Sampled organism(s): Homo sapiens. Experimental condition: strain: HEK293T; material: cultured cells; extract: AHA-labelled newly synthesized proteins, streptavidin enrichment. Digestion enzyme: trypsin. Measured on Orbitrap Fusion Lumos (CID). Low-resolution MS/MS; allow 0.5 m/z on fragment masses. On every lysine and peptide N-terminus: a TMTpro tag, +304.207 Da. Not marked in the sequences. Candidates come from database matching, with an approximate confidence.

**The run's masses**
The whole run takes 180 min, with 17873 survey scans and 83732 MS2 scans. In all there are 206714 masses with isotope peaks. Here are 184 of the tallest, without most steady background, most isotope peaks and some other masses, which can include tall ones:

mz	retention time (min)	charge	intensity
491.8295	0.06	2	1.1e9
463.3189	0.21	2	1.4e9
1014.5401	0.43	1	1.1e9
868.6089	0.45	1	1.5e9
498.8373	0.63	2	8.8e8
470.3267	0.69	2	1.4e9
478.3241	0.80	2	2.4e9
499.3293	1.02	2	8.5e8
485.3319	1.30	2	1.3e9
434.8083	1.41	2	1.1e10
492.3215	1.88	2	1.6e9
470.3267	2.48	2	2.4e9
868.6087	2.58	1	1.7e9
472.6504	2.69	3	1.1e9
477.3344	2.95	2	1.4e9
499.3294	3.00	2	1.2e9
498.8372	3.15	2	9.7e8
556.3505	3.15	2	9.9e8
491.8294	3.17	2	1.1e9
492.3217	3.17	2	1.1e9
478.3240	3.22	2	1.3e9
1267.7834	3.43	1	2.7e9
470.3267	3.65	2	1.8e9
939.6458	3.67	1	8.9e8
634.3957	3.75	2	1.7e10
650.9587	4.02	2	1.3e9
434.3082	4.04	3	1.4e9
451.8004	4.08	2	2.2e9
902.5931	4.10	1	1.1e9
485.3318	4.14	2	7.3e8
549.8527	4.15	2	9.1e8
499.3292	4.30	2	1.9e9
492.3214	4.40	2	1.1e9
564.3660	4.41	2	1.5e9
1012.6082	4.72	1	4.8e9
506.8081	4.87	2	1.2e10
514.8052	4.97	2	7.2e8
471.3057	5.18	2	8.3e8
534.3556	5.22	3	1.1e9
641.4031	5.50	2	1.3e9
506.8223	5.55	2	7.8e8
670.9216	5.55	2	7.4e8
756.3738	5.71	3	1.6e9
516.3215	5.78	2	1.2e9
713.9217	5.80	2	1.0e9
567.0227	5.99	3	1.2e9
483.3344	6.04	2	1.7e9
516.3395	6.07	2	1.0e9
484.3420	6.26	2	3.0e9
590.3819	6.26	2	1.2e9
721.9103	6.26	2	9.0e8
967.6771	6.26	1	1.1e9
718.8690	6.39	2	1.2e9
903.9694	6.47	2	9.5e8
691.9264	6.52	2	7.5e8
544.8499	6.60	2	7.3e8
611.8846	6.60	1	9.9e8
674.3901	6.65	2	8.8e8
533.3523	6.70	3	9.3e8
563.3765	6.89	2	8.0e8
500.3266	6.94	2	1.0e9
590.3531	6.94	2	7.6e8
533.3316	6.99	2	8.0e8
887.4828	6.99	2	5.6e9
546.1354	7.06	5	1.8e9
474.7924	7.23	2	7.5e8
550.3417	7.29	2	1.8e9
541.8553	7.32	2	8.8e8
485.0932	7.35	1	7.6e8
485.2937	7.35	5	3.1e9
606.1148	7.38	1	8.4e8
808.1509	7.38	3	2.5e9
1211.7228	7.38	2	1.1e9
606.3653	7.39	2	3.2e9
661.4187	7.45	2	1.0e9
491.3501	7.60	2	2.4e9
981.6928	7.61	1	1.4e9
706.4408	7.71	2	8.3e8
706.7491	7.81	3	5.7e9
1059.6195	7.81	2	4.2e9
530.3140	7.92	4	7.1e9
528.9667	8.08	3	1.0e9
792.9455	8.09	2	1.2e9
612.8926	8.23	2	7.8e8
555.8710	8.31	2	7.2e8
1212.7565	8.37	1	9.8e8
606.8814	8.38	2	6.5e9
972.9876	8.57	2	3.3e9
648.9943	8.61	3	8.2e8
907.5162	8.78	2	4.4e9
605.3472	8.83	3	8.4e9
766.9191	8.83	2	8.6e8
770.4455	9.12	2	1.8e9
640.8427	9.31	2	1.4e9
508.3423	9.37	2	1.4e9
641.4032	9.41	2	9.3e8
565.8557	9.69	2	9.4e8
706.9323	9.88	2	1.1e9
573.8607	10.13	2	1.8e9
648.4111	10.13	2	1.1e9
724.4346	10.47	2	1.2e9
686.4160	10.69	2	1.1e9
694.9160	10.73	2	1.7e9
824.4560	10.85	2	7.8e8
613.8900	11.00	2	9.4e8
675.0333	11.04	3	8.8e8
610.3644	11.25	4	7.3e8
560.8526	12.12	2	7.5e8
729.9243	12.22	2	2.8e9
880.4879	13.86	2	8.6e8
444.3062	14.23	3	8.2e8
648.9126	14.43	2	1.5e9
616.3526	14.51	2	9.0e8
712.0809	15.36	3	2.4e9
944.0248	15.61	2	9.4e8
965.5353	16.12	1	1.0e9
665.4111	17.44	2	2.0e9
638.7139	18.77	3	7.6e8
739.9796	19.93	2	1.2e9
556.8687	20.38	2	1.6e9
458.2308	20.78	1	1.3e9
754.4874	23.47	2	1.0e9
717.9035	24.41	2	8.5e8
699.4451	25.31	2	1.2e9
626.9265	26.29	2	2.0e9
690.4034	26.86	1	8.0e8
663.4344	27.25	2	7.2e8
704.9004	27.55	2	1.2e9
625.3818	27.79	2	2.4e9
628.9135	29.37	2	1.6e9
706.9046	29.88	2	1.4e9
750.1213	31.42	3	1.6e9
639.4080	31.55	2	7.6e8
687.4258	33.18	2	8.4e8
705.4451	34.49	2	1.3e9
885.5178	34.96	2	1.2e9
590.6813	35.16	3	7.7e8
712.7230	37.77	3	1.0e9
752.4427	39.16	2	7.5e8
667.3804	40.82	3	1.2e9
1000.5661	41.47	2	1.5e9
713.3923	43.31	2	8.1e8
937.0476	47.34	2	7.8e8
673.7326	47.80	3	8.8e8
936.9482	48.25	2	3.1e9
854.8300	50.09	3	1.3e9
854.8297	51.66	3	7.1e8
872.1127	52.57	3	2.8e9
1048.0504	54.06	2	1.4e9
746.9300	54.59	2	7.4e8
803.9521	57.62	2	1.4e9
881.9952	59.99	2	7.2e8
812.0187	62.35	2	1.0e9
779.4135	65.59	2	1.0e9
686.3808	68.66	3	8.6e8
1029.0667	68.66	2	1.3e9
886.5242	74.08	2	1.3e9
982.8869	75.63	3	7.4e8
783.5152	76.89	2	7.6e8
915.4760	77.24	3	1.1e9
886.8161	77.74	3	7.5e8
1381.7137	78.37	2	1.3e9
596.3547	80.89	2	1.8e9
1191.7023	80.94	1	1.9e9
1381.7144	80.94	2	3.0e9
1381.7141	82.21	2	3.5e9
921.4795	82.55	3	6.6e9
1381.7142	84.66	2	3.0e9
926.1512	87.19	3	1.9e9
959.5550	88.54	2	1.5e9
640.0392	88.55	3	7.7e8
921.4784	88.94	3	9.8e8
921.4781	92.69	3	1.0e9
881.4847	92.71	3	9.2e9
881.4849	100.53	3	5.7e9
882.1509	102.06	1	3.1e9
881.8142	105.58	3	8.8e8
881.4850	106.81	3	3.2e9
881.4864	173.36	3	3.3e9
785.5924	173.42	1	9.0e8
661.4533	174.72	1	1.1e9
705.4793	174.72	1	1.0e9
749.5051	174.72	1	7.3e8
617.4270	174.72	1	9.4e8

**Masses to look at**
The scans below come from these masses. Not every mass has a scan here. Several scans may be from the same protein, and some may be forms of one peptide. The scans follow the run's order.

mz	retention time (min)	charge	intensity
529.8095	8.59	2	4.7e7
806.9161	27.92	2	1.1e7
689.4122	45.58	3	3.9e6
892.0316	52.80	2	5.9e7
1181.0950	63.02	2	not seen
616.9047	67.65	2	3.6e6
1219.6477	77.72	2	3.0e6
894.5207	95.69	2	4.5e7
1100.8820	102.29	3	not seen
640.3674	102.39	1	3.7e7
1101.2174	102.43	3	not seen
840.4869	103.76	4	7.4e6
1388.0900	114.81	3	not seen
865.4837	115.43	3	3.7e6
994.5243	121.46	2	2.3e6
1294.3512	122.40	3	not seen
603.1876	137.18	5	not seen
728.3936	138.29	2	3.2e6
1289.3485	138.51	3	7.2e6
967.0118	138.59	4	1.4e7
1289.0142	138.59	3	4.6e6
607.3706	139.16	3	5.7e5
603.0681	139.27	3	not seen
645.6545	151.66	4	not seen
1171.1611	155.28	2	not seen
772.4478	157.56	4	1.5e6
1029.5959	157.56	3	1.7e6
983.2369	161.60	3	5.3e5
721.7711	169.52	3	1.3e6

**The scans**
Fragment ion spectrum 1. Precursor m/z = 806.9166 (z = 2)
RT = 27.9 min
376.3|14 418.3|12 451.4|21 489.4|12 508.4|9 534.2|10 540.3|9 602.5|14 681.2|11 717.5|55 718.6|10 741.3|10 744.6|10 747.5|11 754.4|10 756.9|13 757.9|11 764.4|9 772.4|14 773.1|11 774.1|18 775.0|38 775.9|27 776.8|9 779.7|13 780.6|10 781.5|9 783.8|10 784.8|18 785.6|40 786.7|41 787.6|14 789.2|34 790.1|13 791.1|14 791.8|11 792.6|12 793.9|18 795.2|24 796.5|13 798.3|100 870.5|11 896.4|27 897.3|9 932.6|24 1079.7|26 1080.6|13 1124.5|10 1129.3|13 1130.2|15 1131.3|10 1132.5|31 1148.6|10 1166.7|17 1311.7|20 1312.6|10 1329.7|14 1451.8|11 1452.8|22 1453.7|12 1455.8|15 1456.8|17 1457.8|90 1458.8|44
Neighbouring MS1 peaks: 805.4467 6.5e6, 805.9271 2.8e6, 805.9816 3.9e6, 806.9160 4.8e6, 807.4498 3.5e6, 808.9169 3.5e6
Proposed peptides:
1. ALLDSQFSYQH - 99%
Assigned peaks: y4 (534.2), y5 +F (681.2), y7 +SQ (896.4), y9 +LD (1124.5), b1 +A (376.3), b2 +L (489.4), b3 +L (602.5), b4 +D (717.5), b6 +SQ (932.6), b7 +F (1079.7), b8 +S (1166.7), b9 +Y (1329.7), b10 +Q (1457.8), b8-H2O (1148.6), b9-H2O (1311.7), precursor-H2O++ (798.3), b4 M+1 (718.6), y7 M+1 (897.3), b7 M+1 (1080.6), b9-H2O M+1 (1312.6), b10 M+1 (1458.8)

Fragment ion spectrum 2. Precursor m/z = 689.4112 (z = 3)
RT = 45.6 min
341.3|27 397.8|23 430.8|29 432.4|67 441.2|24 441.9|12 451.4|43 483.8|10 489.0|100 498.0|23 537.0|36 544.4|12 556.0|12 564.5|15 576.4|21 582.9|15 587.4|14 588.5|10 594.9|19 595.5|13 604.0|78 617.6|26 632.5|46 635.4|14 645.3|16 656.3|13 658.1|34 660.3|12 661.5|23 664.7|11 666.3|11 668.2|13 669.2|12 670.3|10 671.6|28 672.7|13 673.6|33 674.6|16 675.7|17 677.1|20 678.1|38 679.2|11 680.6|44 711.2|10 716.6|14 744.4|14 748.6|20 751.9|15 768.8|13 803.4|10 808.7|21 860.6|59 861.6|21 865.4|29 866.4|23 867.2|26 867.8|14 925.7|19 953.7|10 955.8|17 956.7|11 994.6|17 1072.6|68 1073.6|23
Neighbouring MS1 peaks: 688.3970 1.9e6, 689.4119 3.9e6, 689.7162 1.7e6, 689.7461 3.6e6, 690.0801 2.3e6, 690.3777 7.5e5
Proposed peptides:
1. APAHLSLPDPQALK - 99%
Assigned peaks: y1 +K (451.4), y2 +L (564.5), y3 +A (635.4), y5 +PQ (860.6), y7 +PD (1072.6), y7++ (537.0), b3 +APA (544.4), b4++ +H (341.3), b5++ +L (397.8), b7 +SL (994.6), b7++ (498.0), b9++ +PD (604.0), b11++ +PQ (716.6), b12++ +A (751.9), b13++ +L (808.7), y5 M+1 (861.6), y7 M+1 (1073.6)

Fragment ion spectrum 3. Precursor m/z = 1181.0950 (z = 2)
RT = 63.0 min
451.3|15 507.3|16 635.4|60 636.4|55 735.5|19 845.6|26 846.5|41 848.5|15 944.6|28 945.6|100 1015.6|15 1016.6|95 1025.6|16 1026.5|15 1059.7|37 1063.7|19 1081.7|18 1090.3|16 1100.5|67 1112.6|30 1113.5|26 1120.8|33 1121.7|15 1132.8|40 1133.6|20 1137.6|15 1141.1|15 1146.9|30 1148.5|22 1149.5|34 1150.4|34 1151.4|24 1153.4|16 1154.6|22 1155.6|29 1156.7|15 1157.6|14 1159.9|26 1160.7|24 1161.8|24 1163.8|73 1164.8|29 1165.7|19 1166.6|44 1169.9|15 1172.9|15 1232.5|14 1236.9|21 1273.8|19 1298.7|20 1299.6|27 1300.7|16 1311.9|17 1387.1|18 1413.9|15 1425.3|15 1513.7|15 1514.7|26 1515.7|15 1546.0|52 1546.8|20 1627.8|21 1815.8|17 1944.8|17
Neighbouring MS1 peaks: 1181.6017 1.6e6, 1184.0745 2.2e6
Proposed peptides:
1. LEGMLSQSVSSQYNMAGVR - 90%
Assigned peaks: y9 (1025.6), y10 +S (1112.6), y12 +SV (1298.7), y14 +SQ (1513.7), b4 (735.5), b5 +L (848.5), b7 +SQ (1063.7), b8-H2O (1132.8), b9-NH3 (1232.5), y10 M+1 (1113.5)

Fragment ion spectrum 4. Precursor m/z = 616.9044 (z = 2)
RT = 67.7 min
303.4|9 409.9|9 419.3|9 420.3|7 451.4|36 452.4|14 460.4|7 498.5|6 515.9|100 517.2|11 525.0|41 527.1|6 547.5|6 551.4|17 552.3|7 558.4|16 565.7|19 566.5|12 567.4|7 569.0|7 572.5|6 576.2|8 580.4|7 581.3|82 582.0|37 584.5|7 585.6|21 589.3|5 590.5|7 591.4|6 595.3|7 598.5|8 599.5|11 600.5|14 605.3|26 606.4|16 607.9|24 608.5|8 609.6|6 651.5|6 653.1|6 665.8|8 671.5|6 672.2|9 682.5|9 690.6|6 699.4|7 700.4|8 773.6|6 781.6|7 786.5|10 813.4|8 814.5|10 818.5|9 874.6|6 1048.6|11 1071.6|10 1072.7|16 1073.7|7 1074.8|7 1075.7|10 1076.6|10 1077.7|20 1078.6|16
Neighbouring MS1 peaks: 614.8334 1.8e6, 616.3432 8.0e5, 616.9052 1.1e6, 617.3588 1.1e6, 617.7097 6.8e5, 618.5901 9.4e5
Proposed peptides:
1. FVPLILAR - 90%
Assigned peaks: y5 (585.6), y6 +P (682.5), y7 +V (781.6), b2 +FV (551.4), b5 +PLI (874.6), precursor-H2O++ (607.9), b2 M+1 (552.3)

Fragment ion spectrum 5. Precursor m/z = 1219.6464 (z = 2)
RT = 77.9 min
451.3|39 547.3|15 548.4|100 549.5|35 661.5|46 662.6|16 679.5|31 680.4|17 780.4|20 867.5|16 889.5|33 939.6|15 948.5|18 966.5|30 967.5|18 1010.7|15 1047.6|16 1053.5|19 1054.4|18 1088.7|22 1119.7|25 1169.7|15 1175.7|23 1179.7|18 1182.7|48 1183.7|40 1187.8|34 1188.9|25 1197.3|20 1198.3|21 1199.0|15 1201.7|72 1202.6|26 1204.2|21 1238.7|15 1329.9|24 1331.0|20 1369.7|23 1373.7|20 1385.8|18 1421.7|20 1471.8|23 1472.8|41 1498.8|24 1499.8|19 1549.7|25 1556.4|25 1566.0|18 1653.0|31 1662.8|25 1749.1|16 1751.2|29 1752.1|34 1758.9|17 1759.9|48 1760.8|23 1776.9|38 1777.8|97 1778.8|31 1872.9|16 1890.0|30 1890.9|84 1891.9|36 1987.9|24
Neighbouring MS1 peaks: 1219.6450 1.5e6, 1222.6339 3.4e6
Proposed peptides:
1. MQDTSVSFGYQ(+0.98)LDLPK - 80%
2. none of these - 20%
Assigned peaks: y1 +K (451.3), y2 +P (548.4), y3 +L (661.5), y5 +LD (889.5), y8 +GYQ(+0.98) (1238.7), y9 +F (1385.8), y10 +S (1472.8), y13 +TSV (1759.9), b3 +MQD (679.5), b4 +T (780.4), b5 +S (867.5), b6 +V (966.5), b7 +S (1053.5), b11 (1549.7), b12 +L (1662.8), b13 +D (1777.8), b14 +L (1890.9), b15 +P (1987.9), b2-NH3 (547.3), b6-H2O (948.5), b14-H2O (1872.9), y2 M+1 (549.5), y3 M+1 (662.6), b3 M+1 (680.4), b6 M+1 (967.5), b13 M+1 (1778.8), b14 M+1 (1891.9)

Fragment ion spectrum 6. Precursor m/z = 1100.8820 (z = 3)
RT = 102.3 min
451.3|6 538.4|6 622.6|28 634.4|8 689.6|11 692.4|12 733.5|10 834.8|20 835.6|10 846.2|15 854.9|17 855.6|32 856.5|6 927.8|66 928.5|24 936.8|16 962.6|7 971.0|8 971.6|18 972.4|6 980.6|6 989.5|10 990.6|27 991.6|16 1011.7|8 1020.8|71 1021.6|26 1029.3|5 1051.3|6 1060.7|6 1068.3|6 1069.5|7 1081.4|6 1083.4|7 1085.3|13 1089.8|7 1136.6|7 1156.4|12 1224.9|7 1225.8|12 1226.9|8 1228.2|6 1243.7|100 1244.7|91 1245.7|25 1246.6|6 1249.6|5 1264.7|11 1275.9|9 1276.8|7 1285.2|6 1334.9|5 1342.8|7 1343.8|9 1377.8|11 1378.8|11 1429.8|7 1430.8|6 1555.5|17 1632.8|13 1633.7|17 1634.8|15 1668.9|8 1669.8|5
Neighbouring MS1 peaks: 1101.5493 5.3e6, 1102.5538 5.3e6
Proposed peptides:
1. EEEPAEFQIDDTYSVPGVGTVVSGTTLR - 90%
Assigned peaks: y6 (634.4), y7 +V (733.5), y10 +GTV (990.6), y11 +V (1089.8), y13 +PG (1243.7), y13++ (622.6), y14 +V (1342.8), y15 +S (1429.8), y19++ (962.6), y21++ +QI (1083.4), b3 +EEE (692.4), b6 +PAE (989.5), b7 +F (1136.6), b8 +Q (1264.7), b9++ +I (689.6), b13++ (936.8), y13-H2O (1225.8), b14-H2O++ (971.0), b15-H2O++ (1020.8), b21-H2O++ (1275.9), b18++ or y22++ (1156.4), b9 or b23++ (1377.8), y10 M+1 (991.6), y13-H2O M+1 (1226.9), y13 M+1 (1244.7), y15 M+1 (1430.8)

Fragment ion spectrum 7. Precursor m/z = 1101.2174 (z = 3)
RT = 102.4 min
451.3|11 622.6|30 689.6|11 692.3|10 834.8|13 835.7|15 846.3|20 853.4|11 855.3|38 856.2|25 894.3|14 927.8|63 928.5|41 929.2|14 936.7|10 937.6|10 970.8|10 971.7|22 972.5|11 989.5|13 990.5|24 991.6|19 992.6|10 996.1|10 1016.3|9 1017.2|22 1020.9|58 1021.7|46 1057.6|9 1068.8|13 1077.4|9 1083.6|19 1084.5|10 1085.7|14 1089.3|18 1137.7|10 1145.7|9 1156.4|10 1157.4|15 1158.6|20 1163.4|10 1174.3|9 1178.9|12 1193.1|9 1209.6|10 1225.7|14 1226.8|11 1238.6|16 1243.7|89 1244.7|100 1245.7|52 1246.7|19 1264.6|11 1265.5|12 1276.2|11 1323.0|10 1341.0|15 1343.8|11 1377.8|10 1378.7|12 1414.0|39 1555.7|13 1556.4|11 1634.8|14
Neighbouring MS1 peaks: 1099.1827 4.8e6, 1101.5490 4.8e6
Against scan 6, this peptide measures about 1.01 Da heavier. The peaks in common include that scan's b3, b6, y10, y13, y13++ and y21++.
Proposed peptides:
1. EEEPAEFQ(+0.98)IDDTYSVPGVGTVVSGTTLR - 65%
2. EEEPAEFQIDDTYSVPGVGTVVSGTTLR via the M+1 peak - 20%
3. none of these - 15%
Assigned peaks, taking the likeliest candidate: y10 (990.5), y13 +PGV (1243.7), y13++ (622.6), y21++ (1083.6), y22++ +F (1157.4), b3 +EEE (692.3), b6 +PAE (989.5), b8 +FQ(+0.98) (1265.5), b9 +I (1378.7), b12++ +DDT (855.3), y13-H2O (1225.7), b15-H2O++ (1020.9), b21-H2O++ (1276.2), y10 M+1 (991.6), y13-H2O M+1 (1226.8)

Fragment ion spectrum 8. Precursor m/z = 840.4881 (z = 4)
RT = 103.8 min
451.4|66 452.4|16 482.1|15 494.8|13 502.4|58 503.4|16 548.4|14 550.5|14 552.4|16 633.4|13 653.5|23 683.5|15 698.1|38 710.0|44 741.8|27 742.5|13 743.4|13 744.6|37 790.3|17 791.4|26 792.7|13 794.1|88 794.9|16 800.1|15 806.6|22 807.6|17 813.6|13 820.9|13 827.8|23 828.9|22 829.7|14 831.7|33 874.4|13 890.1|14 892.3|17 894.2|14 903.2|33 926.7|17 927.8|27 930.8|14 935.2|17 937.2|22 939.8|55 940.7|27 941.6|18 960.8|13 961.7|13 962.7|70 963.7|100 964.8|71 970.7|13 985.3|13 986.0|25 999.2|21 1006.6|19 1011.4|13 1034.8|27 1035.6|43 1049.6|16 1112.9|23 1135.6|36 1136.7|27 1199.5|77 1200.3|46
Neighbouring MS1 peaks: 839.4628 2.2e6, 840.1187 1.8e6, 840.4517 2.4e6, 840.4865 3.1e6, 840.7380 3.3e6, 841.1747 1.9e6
Proposed peptides:
1. MGTLVSLEPSSVASDVSKPVLTTK - 99%
Assigned peaks: y1 +K (451.4), y2 +T (552.4), y3 +T (653.5), y6 +PVL (962.7), y6++ (482.1), y7++ +K (698.1), y8++ +S (741.8), y11++ +SDV (892.3), y12++ +A (927.8), y15+++ +SSV (710.0), y16++ +P (1112.9), b5 (806.6), b7 +SL (1006.6), b8 +E (1135.6), b15++ (890.1), b16++ +V (939.8), b18++ +SK (1199.5), b12-H2O++ (744.6), y1 M+1 (452.4), b8 M+1 (1136.7)

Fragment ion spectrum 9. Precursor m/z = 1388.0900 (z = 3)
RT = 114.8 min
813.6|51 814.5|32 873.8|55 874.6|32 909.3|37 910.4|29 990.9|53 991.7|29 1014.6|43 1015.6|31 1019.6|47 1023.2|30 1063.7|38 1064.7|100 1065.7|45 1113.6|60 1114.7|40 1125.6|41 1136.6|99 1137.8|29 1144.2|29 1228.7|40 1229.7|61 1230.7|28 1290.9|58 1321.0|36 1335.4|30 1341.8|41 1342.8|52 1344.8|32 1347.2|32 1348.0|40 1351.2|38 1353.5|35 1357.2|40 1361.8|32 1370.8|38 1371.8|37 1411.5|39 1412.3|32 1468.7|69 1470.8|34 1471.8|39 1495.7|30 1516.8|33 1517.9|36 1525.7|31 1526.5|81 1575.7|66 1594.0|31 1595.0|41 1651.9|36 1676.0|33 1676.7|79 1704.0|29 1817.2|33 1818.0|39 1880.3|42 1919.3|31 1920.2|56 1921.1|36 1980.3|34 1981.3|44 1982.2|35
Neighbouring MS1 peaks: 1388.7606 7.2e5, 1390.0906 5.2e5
Proposed peptides:
1. LITKPQNLNDAYGPPSNFLEIDVSNPQTVGVGR - 90%
Assigned peaks: y8 (813.6), y10 +SN (1014.6), y11 +V (1113.6), y12 +D (1228.7), y13 +I (1341.8), y14 +E (1470.8), y20++ (1063.7), b10++ (873.8), b11 +A (1817.2), b11++ (909.3), b20++ (1411.5), b22++ +ID (1525.7), y8 M+1 (814.5), y10 M+1 (1015.6), y11 M+1 (1114.7), y14 M+1 (1471.8), b11 M+1 (1818.0)

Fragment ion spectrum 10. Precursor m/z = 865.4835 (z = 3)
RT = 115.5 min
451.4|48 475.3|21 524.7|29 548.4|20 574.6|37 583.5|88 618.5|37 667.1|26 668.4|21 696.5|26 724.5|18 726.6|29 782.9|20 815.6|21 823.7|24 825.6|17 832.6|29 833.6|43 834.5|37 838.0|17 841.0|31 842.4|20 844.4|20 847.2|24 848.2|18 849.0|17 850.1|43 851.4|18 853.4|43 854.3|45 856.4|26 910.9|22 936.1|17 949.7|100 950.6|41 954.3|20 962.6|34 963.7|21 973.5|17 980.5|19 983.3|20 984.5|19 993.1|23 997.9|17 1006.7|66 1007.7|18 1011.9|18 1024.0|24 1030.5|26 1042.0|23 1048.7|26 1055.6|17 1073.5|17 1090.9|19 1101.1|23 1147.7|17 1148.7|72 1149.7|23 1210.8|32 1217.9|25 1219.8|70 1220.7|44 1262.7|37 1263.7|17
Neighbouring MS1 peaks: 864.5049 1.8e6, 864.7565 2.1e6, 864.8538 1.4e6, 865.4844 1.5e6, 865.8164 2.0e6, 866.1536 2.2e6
Proposed peptides:
1. SIITDDVVDIAGEEHLPVLVR - 99%
Assigned peaks: y5 (583.5), y6 +L (696.5), y7 +H (833.6), y8 +E (962.6), y10 +GE (1148.7), y11 +A (1219.8), y12++ +I (667.1), y15++ +VVD (823.7), b3 +SII (618.5), b7 (1048.7), b8 +V (1147.7), b9 +D (1262.7), b16++ (1006.7), b20++ (1210.8), y7-H2O (815.6), y10++ or b8++ (574.6), y8 M+1 (963.7), y10 M+1 (1149.7), y11 M+1 (1220.7), b9 M+1 (1263.7)

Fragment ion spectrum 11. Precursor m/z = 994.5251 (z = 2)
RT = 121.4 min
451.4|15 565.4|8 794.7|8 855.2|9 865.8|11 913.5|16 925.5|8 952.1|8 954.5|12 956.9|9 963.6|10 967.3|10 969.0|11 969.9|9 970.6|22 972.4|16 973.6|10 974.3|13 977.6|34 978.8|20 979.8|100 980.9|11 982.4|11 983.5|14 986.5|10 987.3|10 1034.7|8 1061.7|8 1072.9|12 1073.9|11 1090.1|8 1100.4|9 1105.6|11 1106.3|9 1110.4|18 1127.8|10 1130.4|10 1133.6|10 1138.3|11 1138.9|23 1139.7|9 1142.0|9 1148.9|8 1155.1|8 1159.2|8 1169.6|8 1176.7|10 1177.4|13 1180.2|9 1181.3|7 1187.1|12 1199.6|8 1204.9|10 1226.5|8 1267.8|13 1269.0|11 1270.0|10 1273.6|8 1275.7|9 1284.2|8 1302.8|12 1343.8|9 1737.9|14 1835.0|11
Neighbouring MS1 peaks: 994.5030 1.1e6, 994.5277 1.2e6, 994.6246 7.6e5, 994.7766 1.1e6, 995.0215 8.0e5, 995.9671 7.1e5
Proposed peptides: not identified

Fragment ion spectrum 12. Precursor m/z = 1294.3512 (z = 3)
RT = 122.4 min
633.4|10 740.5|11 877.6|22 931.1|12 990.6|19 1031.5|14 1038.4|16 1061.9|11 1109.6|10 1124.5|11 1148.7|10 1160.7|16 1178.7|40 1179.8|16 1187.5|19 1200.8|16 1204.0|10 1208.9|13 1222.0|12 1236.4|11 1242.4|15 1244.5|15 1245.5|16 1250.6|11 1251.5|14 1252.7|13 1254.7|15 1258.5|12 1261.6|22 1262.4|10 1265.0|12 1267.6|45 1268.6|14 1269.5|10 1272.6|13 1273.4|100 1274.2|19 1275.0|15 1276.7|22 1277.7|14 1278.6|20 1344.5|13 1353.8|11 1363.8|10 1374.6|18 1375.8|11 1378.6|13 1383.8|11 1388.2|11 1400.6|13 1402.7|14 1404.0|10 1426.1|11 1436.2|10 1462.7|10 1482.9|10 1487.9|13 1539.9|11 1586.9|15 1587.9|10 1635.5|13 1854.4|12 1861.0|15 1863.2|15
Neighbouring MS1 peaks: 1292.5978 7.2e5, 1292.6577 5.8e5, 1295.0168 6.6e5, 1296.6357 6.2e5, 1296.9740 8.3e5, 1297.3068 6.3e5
Proposed peptides:
1. QLSPTEAFPVLVGDM(+15.99)DNSGSLNAQVIHQLGPGLR - 90%
Assigned peaks: y7 (740.5), y8 +H (877.6), y9 +I (990.6), y13 (1402.7), y18 (1861.0), y18++ (931.1), b3 +QLS (633.4), b7 (1031.5), b8 +F (1178.7), b10 +PV (1374.6), b11 +L (1487.9), b12 +V (1586.9), b28++ (1635.5), b33++ (1854.4), b8-H2O (1160.7), b8 M+1 (1179.8), b10 M+1 (1375.8), b12 M+1 (1587.9)

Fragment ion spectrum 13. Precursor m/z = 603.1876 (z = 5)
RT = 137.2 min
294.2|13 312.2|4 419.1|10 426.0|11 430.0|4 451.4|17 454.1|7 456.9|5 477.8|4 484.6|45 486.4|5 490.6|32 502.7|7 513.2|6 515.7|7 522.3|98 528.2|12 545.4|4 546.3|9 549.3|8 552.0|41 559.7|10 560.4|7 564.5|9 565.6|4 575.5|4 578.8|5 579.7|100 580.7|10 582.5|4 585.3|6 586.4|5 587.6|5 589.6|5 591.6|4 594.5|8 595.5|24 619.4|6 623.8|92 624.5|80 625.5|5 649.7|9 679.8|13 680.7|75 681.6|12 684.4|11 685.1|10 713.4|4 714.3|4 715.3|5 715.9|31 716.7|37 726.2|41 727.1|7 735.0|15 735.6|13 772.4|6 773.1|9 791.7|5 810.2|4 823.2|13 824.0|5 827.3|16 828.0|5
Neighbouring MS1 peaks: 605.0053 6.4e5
Proposed peptides:
1. KLPPLPLTLALGAFLNHRK - 99%
Assigned peaks: y1 +K (451.4), y7++ (595.5), y8++ +G (623.8), y9++ +L (680.7), y10++ +A (715.9), y11++ +L (772.4), y12++ +T (823.2), y12+++ (549.3), b2++ +KL (426.0), b5++ +PPL (579.7), b7++ +PL (684.4), b8++ +T (735.0), b10++ +LA (827.3)

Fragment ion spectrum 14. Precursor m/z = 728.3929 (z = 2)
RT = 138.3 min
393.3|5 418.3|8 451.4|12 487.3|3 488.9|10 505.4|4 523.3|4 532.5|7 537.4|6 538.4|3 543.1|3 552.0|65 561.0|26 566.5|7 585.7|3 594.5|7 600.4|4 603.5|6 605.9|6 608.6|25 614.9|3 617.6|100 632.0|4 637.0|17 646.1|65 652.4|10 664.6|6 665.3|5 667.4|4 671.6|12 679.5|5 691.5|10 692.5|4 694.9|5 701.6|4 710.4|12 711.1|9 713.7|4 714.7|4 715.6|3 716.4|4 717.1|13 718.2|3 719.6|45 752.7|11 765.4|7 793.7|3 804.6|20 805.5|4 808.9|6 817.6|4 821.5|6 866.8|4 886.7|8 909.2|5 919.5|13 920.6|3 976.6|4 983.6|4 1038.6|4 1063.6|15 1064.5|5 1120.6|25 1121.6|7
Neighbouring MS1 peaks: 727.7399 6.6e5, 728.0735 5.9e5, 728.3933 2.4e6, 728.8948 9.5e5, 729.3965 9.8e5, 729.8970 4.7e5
Proposed peptides:
1. LSWLDGSGLGF - 99%
Assigned peaks: y4 (393.3), y6 +GS (537.4), y7 +D (652.4), y8 +L (765.4), y10 +SW (1038.6), b1 +L (418.3), b2 +S (505.4), b3 +W (691.5), b4 +L (804.6), b5 +D (919.5), b6 +G (976.6), b7 +S (1063.6), b8 +G (1120.6), b2-H2O (487.3), precursor-H2O++ (719.6), b3 M+1 (692.5), b4 M+1 (805.5), b5 M+1 (920.6), b7 M+1 (1064.5), b8 M+1 (1121.6)

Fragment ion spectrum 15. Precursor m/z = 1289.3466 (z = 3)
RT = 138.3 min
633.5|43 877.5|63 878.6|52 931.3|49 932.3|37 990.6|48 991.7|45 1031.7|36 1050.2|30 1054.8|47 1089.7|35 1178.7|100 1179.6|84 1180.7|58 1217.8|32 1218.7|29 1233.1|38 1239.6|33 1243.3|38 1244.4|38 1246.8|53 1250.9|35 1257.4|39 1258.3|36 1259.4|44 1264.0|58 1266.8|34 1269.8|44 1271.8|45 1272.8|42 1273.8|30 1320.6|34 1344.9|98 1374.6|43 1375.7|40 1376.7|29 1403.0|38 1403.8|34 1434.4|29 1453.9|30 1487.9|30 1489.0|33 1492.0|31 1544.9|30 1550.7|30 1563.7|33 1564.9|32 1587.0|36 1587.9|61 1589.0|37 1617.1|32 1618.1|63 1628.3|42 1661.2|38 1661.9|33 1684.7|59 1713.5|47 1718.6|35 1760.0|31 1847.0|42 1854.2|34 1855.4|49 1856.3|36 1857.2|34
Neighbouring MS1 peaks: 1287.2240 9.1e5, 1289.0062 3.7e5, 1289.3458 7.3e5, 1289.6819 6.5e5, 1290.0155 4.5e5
Proposed peptides:
1. QLSPTEAFPVLVGDMDNSGSLNAQ(+0.98)VIHQLGPGLR - 45%
2. QLSPTEAFPVLVGDMDNSGSLN(+0.98)AQVIHQLGPGLR - 25%
3. QLSPTEAFPVLVGDMDN(+0.98)SGSLNAQVIHQLGPGLR - 10%
4. QLSPTEAFPVLVGDMDNSGSLNAQVIHQ(+0.98)LGPGLR - 5%
5. none of these - 15%
Assigned peaks, taking the likeliest candidate: y8 (877.5), y9 +I (990.6), y10 +V (1089.7), y13 +NAQ(+0.98) (1403.8), y20++ (1054.8), y24++ (1246.8), y26++ +PV (1344.9), y28++ +AF (1453.9), y32++ (1661.2), b3 +QLS (633.5), b7 (1031.7), b8 +F (1178.7), b11 +PVL (1487.9), b12 +V (1587.0), b29++ (1684.7), y12-H2O (1271.8), b8 M+1 (1179.6), y12-H2O M+1 (1272.8), b11 M+1 (1489.0)

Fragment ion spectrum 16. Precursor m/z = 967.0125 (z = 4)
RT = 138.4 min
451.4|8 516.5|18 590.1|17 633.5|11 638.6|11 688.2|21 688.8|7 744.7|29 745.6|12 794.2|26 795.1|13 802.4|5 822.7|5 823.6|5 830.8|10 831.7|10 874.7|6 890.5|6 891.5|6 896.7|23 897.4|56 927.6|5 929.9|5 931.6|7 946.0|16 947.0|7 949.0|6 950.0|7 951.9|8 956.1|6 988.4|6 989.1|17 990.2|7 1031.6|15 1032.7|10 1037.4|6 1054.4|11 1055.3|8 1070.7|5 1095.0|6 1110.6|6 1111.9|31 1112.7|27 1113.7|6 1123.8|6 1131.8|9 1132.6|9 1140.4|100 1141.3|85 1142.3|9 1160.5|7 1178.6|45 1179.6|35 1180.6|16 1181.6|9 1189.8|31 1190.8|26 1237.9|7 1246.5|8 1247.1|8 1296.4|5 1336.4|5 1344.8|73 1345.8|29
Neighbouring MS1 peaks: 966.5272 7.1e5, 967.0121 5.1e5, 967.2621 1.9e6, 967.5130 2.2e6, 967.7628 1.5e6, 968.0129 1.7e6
Against scan 12, this peptide measures about 16.01 Da lighter. Recurring here: scan 12's b3, b7 and b8.
Proposed peptides:
1. QLSPTEAFPVLVGDMDNSGSLNAQVIHQLGPGLR - 90%
Assigned peaks: y20++ (1054.4), y21++ +D (1111.9), y22++ +G (1140.4), y23++ +V (1189.8), y24++ +L (1246.5), y26+++ +PV (896.7), b3 +QLS (633.5), b7 (1031.6), b7++ (516.5), b8 +F (1178.6), b7 M+1 (1032.7), b8 M+1 (1179.6)

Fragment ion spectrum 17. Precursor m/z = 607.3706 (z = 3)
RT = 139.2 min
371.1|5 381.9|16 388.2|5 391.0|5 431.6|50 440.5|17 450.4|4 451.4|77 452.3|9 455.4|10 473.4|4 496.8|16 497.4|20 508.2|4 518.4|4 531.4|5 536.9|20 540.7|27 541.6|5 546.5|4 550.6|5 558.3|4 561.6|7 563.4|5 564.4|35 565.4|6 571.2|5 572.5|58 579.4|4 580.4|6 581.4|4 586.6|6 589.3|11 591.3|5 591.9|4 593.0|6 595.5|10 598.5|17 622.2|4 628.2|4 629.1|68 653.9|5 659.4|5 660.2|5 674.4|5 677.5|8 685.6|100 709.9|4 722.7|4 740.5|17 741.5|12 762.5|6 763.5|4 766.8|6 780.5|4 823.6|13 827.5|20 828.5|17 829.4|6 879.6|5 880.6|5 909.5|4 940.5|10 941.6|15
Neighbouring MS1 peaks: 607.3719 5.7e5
Proposed peptides:
1. FFPNVYALLK - 90%
Assigned peaks: y1 +K (451.4), y2 +L (564.4), y3 +L (677.5), b5 (909.5), b5++ (455.4), b6++ +Y (536.9), b7++ +A (572.5), b8++ +L (629.1), y2 M+1 (565.4)

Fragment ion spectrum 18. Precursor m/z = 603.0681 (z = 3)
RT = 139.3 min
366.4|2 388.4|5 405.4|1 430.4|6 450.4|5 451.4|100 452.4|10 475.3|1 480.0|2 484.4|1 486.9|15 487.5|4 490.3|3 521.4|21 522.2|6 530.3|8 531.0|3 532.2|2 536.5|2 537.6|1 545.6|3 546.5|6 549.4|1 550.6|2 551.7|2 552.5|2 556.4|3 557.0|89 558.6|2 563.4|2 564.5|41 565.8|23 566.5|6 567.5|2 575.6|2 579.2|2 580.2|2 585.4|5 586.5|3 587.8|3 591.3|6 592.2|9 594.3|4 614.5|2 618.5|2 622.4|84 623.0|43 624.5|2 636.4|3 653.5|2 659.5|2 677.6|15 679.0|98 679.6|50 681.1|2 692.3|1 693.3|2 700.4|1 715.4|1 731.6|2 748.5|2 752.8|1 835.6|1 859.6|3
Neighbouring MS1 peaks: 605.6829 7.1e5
Proposed peptides:
1. ITVLQLSALLK - 99%
Assigned peaks: y1 +K (451.4), y2 +L (564.5), y3 +L (677.6), y4 +A (748.5), b5 (859.6), b6++ +L (486.9), b8++ +SA (565.8), b9++ +L (622.4), b10++ +L (679.0), b7-H2O++ (521.4), b8-H2O++ (557.0), y1 M+1 (452.4)

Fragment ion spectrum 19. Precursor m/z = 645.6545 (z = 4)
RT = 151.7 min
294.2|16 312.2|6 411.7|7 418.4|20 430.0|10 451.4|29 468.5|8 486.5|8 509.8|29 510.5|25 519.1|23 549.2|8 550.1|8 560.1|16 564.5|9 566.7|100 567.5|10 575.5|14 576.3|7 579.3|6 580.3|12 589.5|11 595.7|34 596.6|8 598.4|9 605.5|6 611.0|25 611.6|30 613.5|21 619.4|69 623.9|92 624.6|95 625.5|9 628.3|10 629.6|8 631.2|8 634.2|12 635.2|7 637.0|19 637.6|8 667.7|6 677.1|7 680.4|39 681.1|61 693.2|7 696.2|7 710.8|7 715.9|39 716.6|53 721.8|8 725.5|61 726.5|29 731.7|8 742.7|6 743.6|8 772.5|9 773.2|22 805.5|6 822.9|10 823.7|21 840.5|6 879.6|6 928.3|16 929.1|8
Against scan 13, this peptide measures about 432.31 Da lighter. Shared peaks include scan 13's y1, y7++, y8++, y9++, y10++, y11++ and y12+++. Moved by the same mass, divided by the ion's charge: that scan's b10++ to 611.0 (b9++ here).
Proposed peptides:
1. LPPLPLTLALGAFLNHRK - 99%
Assigned peaks: y1 +K (451.4), y4++ +NHR (430.0), y5++ +L (486.5), y6++ +F (560.1), y7++ +A (595.7), y8++ +G (623.9), y9++ +L (680.4), y10++ +A (715.9), y11++ +L (772.5), y12+++ +T (549.2), y13++ +L (879.6), y14++ +P (928.3), y14+++ (619.4), b1 +L (418.4), b4 +PPL (725.5), b9++ (611.0), b10++ +L (667.7), b11++ +G (696.2), b12++ +A (731.7), y2-H2O (589.5), y4-H2O (840.5)

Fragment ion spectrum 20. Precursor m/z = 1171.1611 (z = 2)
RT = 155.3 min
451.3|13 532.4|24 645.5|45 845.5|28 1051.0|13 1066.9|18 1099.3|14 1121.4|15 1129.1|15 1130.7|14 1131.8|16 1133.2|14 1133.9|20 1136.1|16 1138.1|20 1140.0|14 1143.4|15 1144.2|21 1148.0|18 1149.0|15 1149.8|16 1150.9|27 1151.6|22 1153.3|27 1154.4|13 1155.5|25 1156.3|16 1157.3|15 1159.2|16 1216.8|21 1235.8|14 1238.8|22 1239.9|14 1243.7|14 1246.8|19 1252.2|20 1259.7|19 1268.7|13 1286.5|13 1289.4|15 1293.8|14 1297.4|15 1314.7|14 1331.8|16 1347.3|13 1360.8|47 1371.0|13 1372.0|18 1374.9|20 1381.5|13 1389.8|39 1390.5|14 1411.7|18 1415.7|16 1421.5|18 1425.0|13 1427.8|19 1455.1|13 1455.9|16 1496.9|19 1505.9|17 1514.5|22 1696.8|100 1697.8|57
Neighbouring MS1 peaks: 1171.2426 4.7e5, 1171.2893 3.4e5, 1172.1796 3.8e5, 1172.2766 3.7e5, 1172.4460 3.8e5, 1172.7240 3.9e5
Proposed peptides:
1. NLLPATLQLIDTYASFTR - 90%
Assigned peaks: y7 (845.5), y11 (1314.7), y12 +L (1427.8), y15 +PAT (1696.8), b2 +NL (532.4), b3 +L (645.5), b8 (1155.5), b9 +L (1268.7), b11 +ID (1496.9), b8 M+1 (1156.3), y15 M+1 (1697.8)

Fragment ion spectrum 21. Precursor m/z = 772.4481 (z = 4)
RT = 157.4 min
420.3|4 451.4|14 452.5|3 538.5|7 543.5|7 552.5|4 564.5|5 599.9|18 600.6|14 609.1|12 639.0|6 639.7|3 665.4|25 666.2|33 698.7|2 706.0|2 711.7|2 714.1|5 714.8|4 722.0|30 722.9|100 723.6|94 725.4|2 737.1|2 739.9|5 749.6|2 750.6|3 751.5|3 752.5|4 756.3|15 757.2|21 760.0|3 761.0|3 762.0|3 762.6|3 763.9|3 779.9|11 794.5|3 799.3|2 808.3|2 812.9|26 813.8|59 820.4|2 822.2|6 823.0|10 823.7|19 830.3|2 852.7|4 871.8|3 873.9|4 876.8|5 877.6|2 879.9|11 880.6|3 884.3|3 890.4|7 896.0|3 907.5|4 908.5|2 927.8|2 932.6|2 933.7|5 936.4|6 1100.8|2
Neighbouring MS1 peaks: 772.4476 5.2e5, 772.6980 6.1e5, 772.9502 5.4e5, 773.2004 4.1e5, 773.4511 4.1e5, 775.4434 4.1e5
Proposed peptides:
1. NAAQELATLLLSLPAPASVQQQSK - 90%
Assigned peaks: y1 +K (451.4), y2 +S (538.5), y4 +QQ (794.5), y12++ (779.9), y13++ +S (823.0), y14++ +L (879.9), b9++ (609.1), b11++ +LL (722.0), b13-H2O++ (812.9), y1 M+1 (452.5)

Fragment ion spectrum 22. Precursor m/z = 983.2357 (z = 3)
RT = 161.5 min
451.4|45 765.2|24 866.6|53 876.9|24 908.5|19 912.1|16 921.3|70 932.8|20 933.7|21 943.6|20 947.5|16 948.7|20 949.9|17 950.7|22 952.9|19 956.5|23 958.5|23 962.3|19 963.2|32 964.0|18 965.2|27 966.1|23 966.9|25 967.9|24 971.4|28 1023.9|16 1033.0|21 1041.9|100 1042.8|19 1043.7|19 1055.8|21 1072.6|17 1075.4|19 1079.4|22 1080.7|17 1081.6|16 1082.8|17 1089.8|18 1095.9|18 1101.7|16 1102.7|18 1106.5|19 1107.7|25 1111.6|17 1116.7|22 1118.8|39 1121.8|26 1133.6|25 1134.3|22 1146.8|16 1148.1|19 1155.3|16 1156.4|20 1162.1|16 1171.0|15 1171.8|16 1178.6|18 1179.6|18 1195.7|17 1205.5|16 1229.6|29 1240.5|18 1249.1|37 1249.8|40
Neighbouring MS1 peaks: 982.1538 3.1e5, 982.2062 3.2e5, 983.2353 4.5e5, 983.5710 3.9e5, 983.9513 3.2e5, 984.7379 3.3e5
Proposed peptides:
1. DIQTLILQVEALQAQLGEQTK - 90%
Assigned peaks: y1 +K (451.4), y5 (866.6), y7 +QL (1107.7), y8 +A (1178.6), b7 (1101.7), b11++ (765.2), b14++ +LQA (921.3), b16++ +QL (1041.9), b20++ (1249.1)

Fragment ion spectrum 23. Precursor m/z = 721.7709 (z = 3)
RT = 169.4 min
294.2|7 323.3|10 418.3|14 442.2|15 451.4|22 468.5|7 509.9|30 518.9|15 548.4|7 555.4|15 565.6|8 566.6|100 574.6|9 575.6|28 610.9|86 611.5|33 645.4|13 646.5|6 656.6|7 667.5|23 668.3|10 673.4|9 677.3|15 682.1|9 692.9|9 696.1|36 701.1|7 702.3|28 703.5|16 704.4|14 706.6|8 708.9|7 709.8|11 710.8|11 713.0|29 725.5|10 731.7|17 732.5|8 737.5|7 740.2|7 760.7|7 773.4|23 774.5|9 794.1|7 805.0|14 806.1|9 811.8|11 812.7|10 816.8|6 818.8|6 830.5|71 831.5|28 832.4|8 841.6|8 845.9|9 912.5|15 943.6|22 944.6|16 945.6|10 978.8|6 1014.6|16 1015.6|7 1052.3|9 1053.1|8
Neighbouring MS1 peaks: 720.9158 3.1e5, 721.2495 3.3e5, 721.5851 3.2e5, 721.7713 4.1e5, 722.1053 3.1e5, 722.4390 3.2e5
Against scan 19, this peptide measures about 416.30 Da lighter. Shared peaks include scan 19's b1, b4, b9++, b10++, b11++ and b12++.
Proposed peptides:
1. LPPLPLTLALGAFLNH(+15.99)R - 70%
2. none of these - 30%
Assigned peaks: y3 +NH(+15.99)R (442.2), y4 +L (555.4), y5 +F (702.3), y6 +A (773.4), y7 +G (830.5), y8 +L (943.6), y9 +A (1014.6), b1 +L (418.3), b4 +PPL (725.5), b8++ (575.6), b9++ +A (610.9), b10++ +L (667.5), b11++ +G (696.1), b12++ +A (731.7), b13++ +F (805.0), b8-H2O++ (566.6), y5 M+1 (703.5), y6 M+1 (774.5), y7 M+1 (831.5), y8 M+1 (944.6), y9 M+1 (1015.6)

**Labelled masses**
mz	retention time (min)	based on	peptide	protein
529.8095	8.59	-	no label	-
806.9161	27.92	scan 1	ALLDSQFSYQH	EIF3H
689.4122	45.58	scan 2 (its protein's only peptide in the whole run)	APAHLSLPDPQALK	GRN (rests on one peptide)
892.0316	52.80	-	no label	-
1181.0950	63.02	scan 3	LEGMLSQSVSSQYNMAGVR	CLNS1A
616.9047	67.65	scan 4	FVPLILAR	UBR4
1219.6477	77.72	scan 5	MQDTSVSFGYQ(+0.98)LDLPK (uncertain)	TOMM40, if the peptide is right
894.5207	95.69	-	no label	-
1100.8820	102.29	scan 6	EEEPAEFQIDDTYSVPGVGTVVSGTTLR	GTPBP1
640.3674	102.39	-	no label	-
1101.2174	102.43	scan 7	EEEPAEFQ(+0.98)IDDTYSVPGVGTVVSGTTLR (uncertain)	GTPBP1
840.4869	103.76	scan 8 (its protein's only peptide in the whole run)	MGTLVSLEPSSVASDVSKPVLTTK	PSMG3 (rests on one peptide)
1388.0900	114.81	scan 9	LITKPQNLNDAYGPPSNFLEIDVSNPQTVGVGR	SNX3
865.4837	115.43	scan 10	SIITDDVVDIAGEEHLPVLVR	THAP12
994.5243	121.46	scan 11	no label	-
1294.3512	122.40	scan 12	QLSPTEAFPVLVGDM(+15.99)DNSGSLNAQVIHQLGPGLR	TOMM40
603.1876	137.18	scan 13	KLPPLPLTLALGAFLNHRK	TOMM40
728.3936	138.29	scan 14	LSWLDGSGLGF	CLNS1A
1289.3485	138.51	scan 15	QLSPTEAFPVLVGDMDNSGSLNAQ(+0.98)VIHQLGPGLR (site uncertain)	TOMM40
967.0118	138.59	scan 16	QLSPTEAFPVLVGDMDNSGSLNAQVIHQLGPGLR	TOMM40
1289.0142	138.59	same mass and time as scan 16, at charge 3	QLSPTEAFPVLVGDMDNSGSLNAQVIHQLGPGLR	TOMM40
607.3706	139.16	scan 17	FFPNVYALLK	THAP12
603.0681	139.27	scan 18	ITVLQLSALLK	UBR4
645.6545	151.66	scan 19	LPPLPLTLALGAFLNHRK	TOMM40
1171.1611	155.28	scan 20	NLLPATLQLIDTYASFTR	UBR4
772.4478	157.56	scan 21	NAAQELATLLLSLPAPASVQQQSK	UBR4
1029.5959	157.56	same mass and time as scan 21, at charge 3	NAAQELATLLLSLPAPASVQQQSK	UBR4
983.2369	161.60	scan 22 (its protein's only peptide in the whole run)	DIQTLILQVEALQAQLGEQTK	CCDC77 (rests on one peptide)
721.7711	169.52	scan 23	LPPLPLTLALGAFLNH(+15.99)R (uncertain)	TOMM40, if the peptide is right

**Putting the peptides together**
- Scans 3 and 14: 2 peptides of Methylosome subunit pICln (CLNS1A, P54105). These scans cover residues 44-54 and 188-206 of its 237 residues.
- Scans 4, 18, 20 and 21: 4 peptides of E3 ubiquitin-protein ligase UBR4 (UBR4, Q5T4S7). These scans cover residues 850-857, 1157-1174, 1921-1931 and 2503-2526 of its 5183 residues.
- Scans 10 and 17: 2 peptides of 52 kDa repressor of the inhibitor of the protein kinase (THAP12, O43422). These scans cover residues 261-281 and 673-682 of its 761 residues.
- Scans 12, 13, 15, 16 and 19: 3 peptides of Mitochondrial import receptor subunit TOM40 homolog (TOMM40, O96008). These scans cover residues 140-173 and 331-349 of its 361 residues. Scans 5 and 23 may belong here too.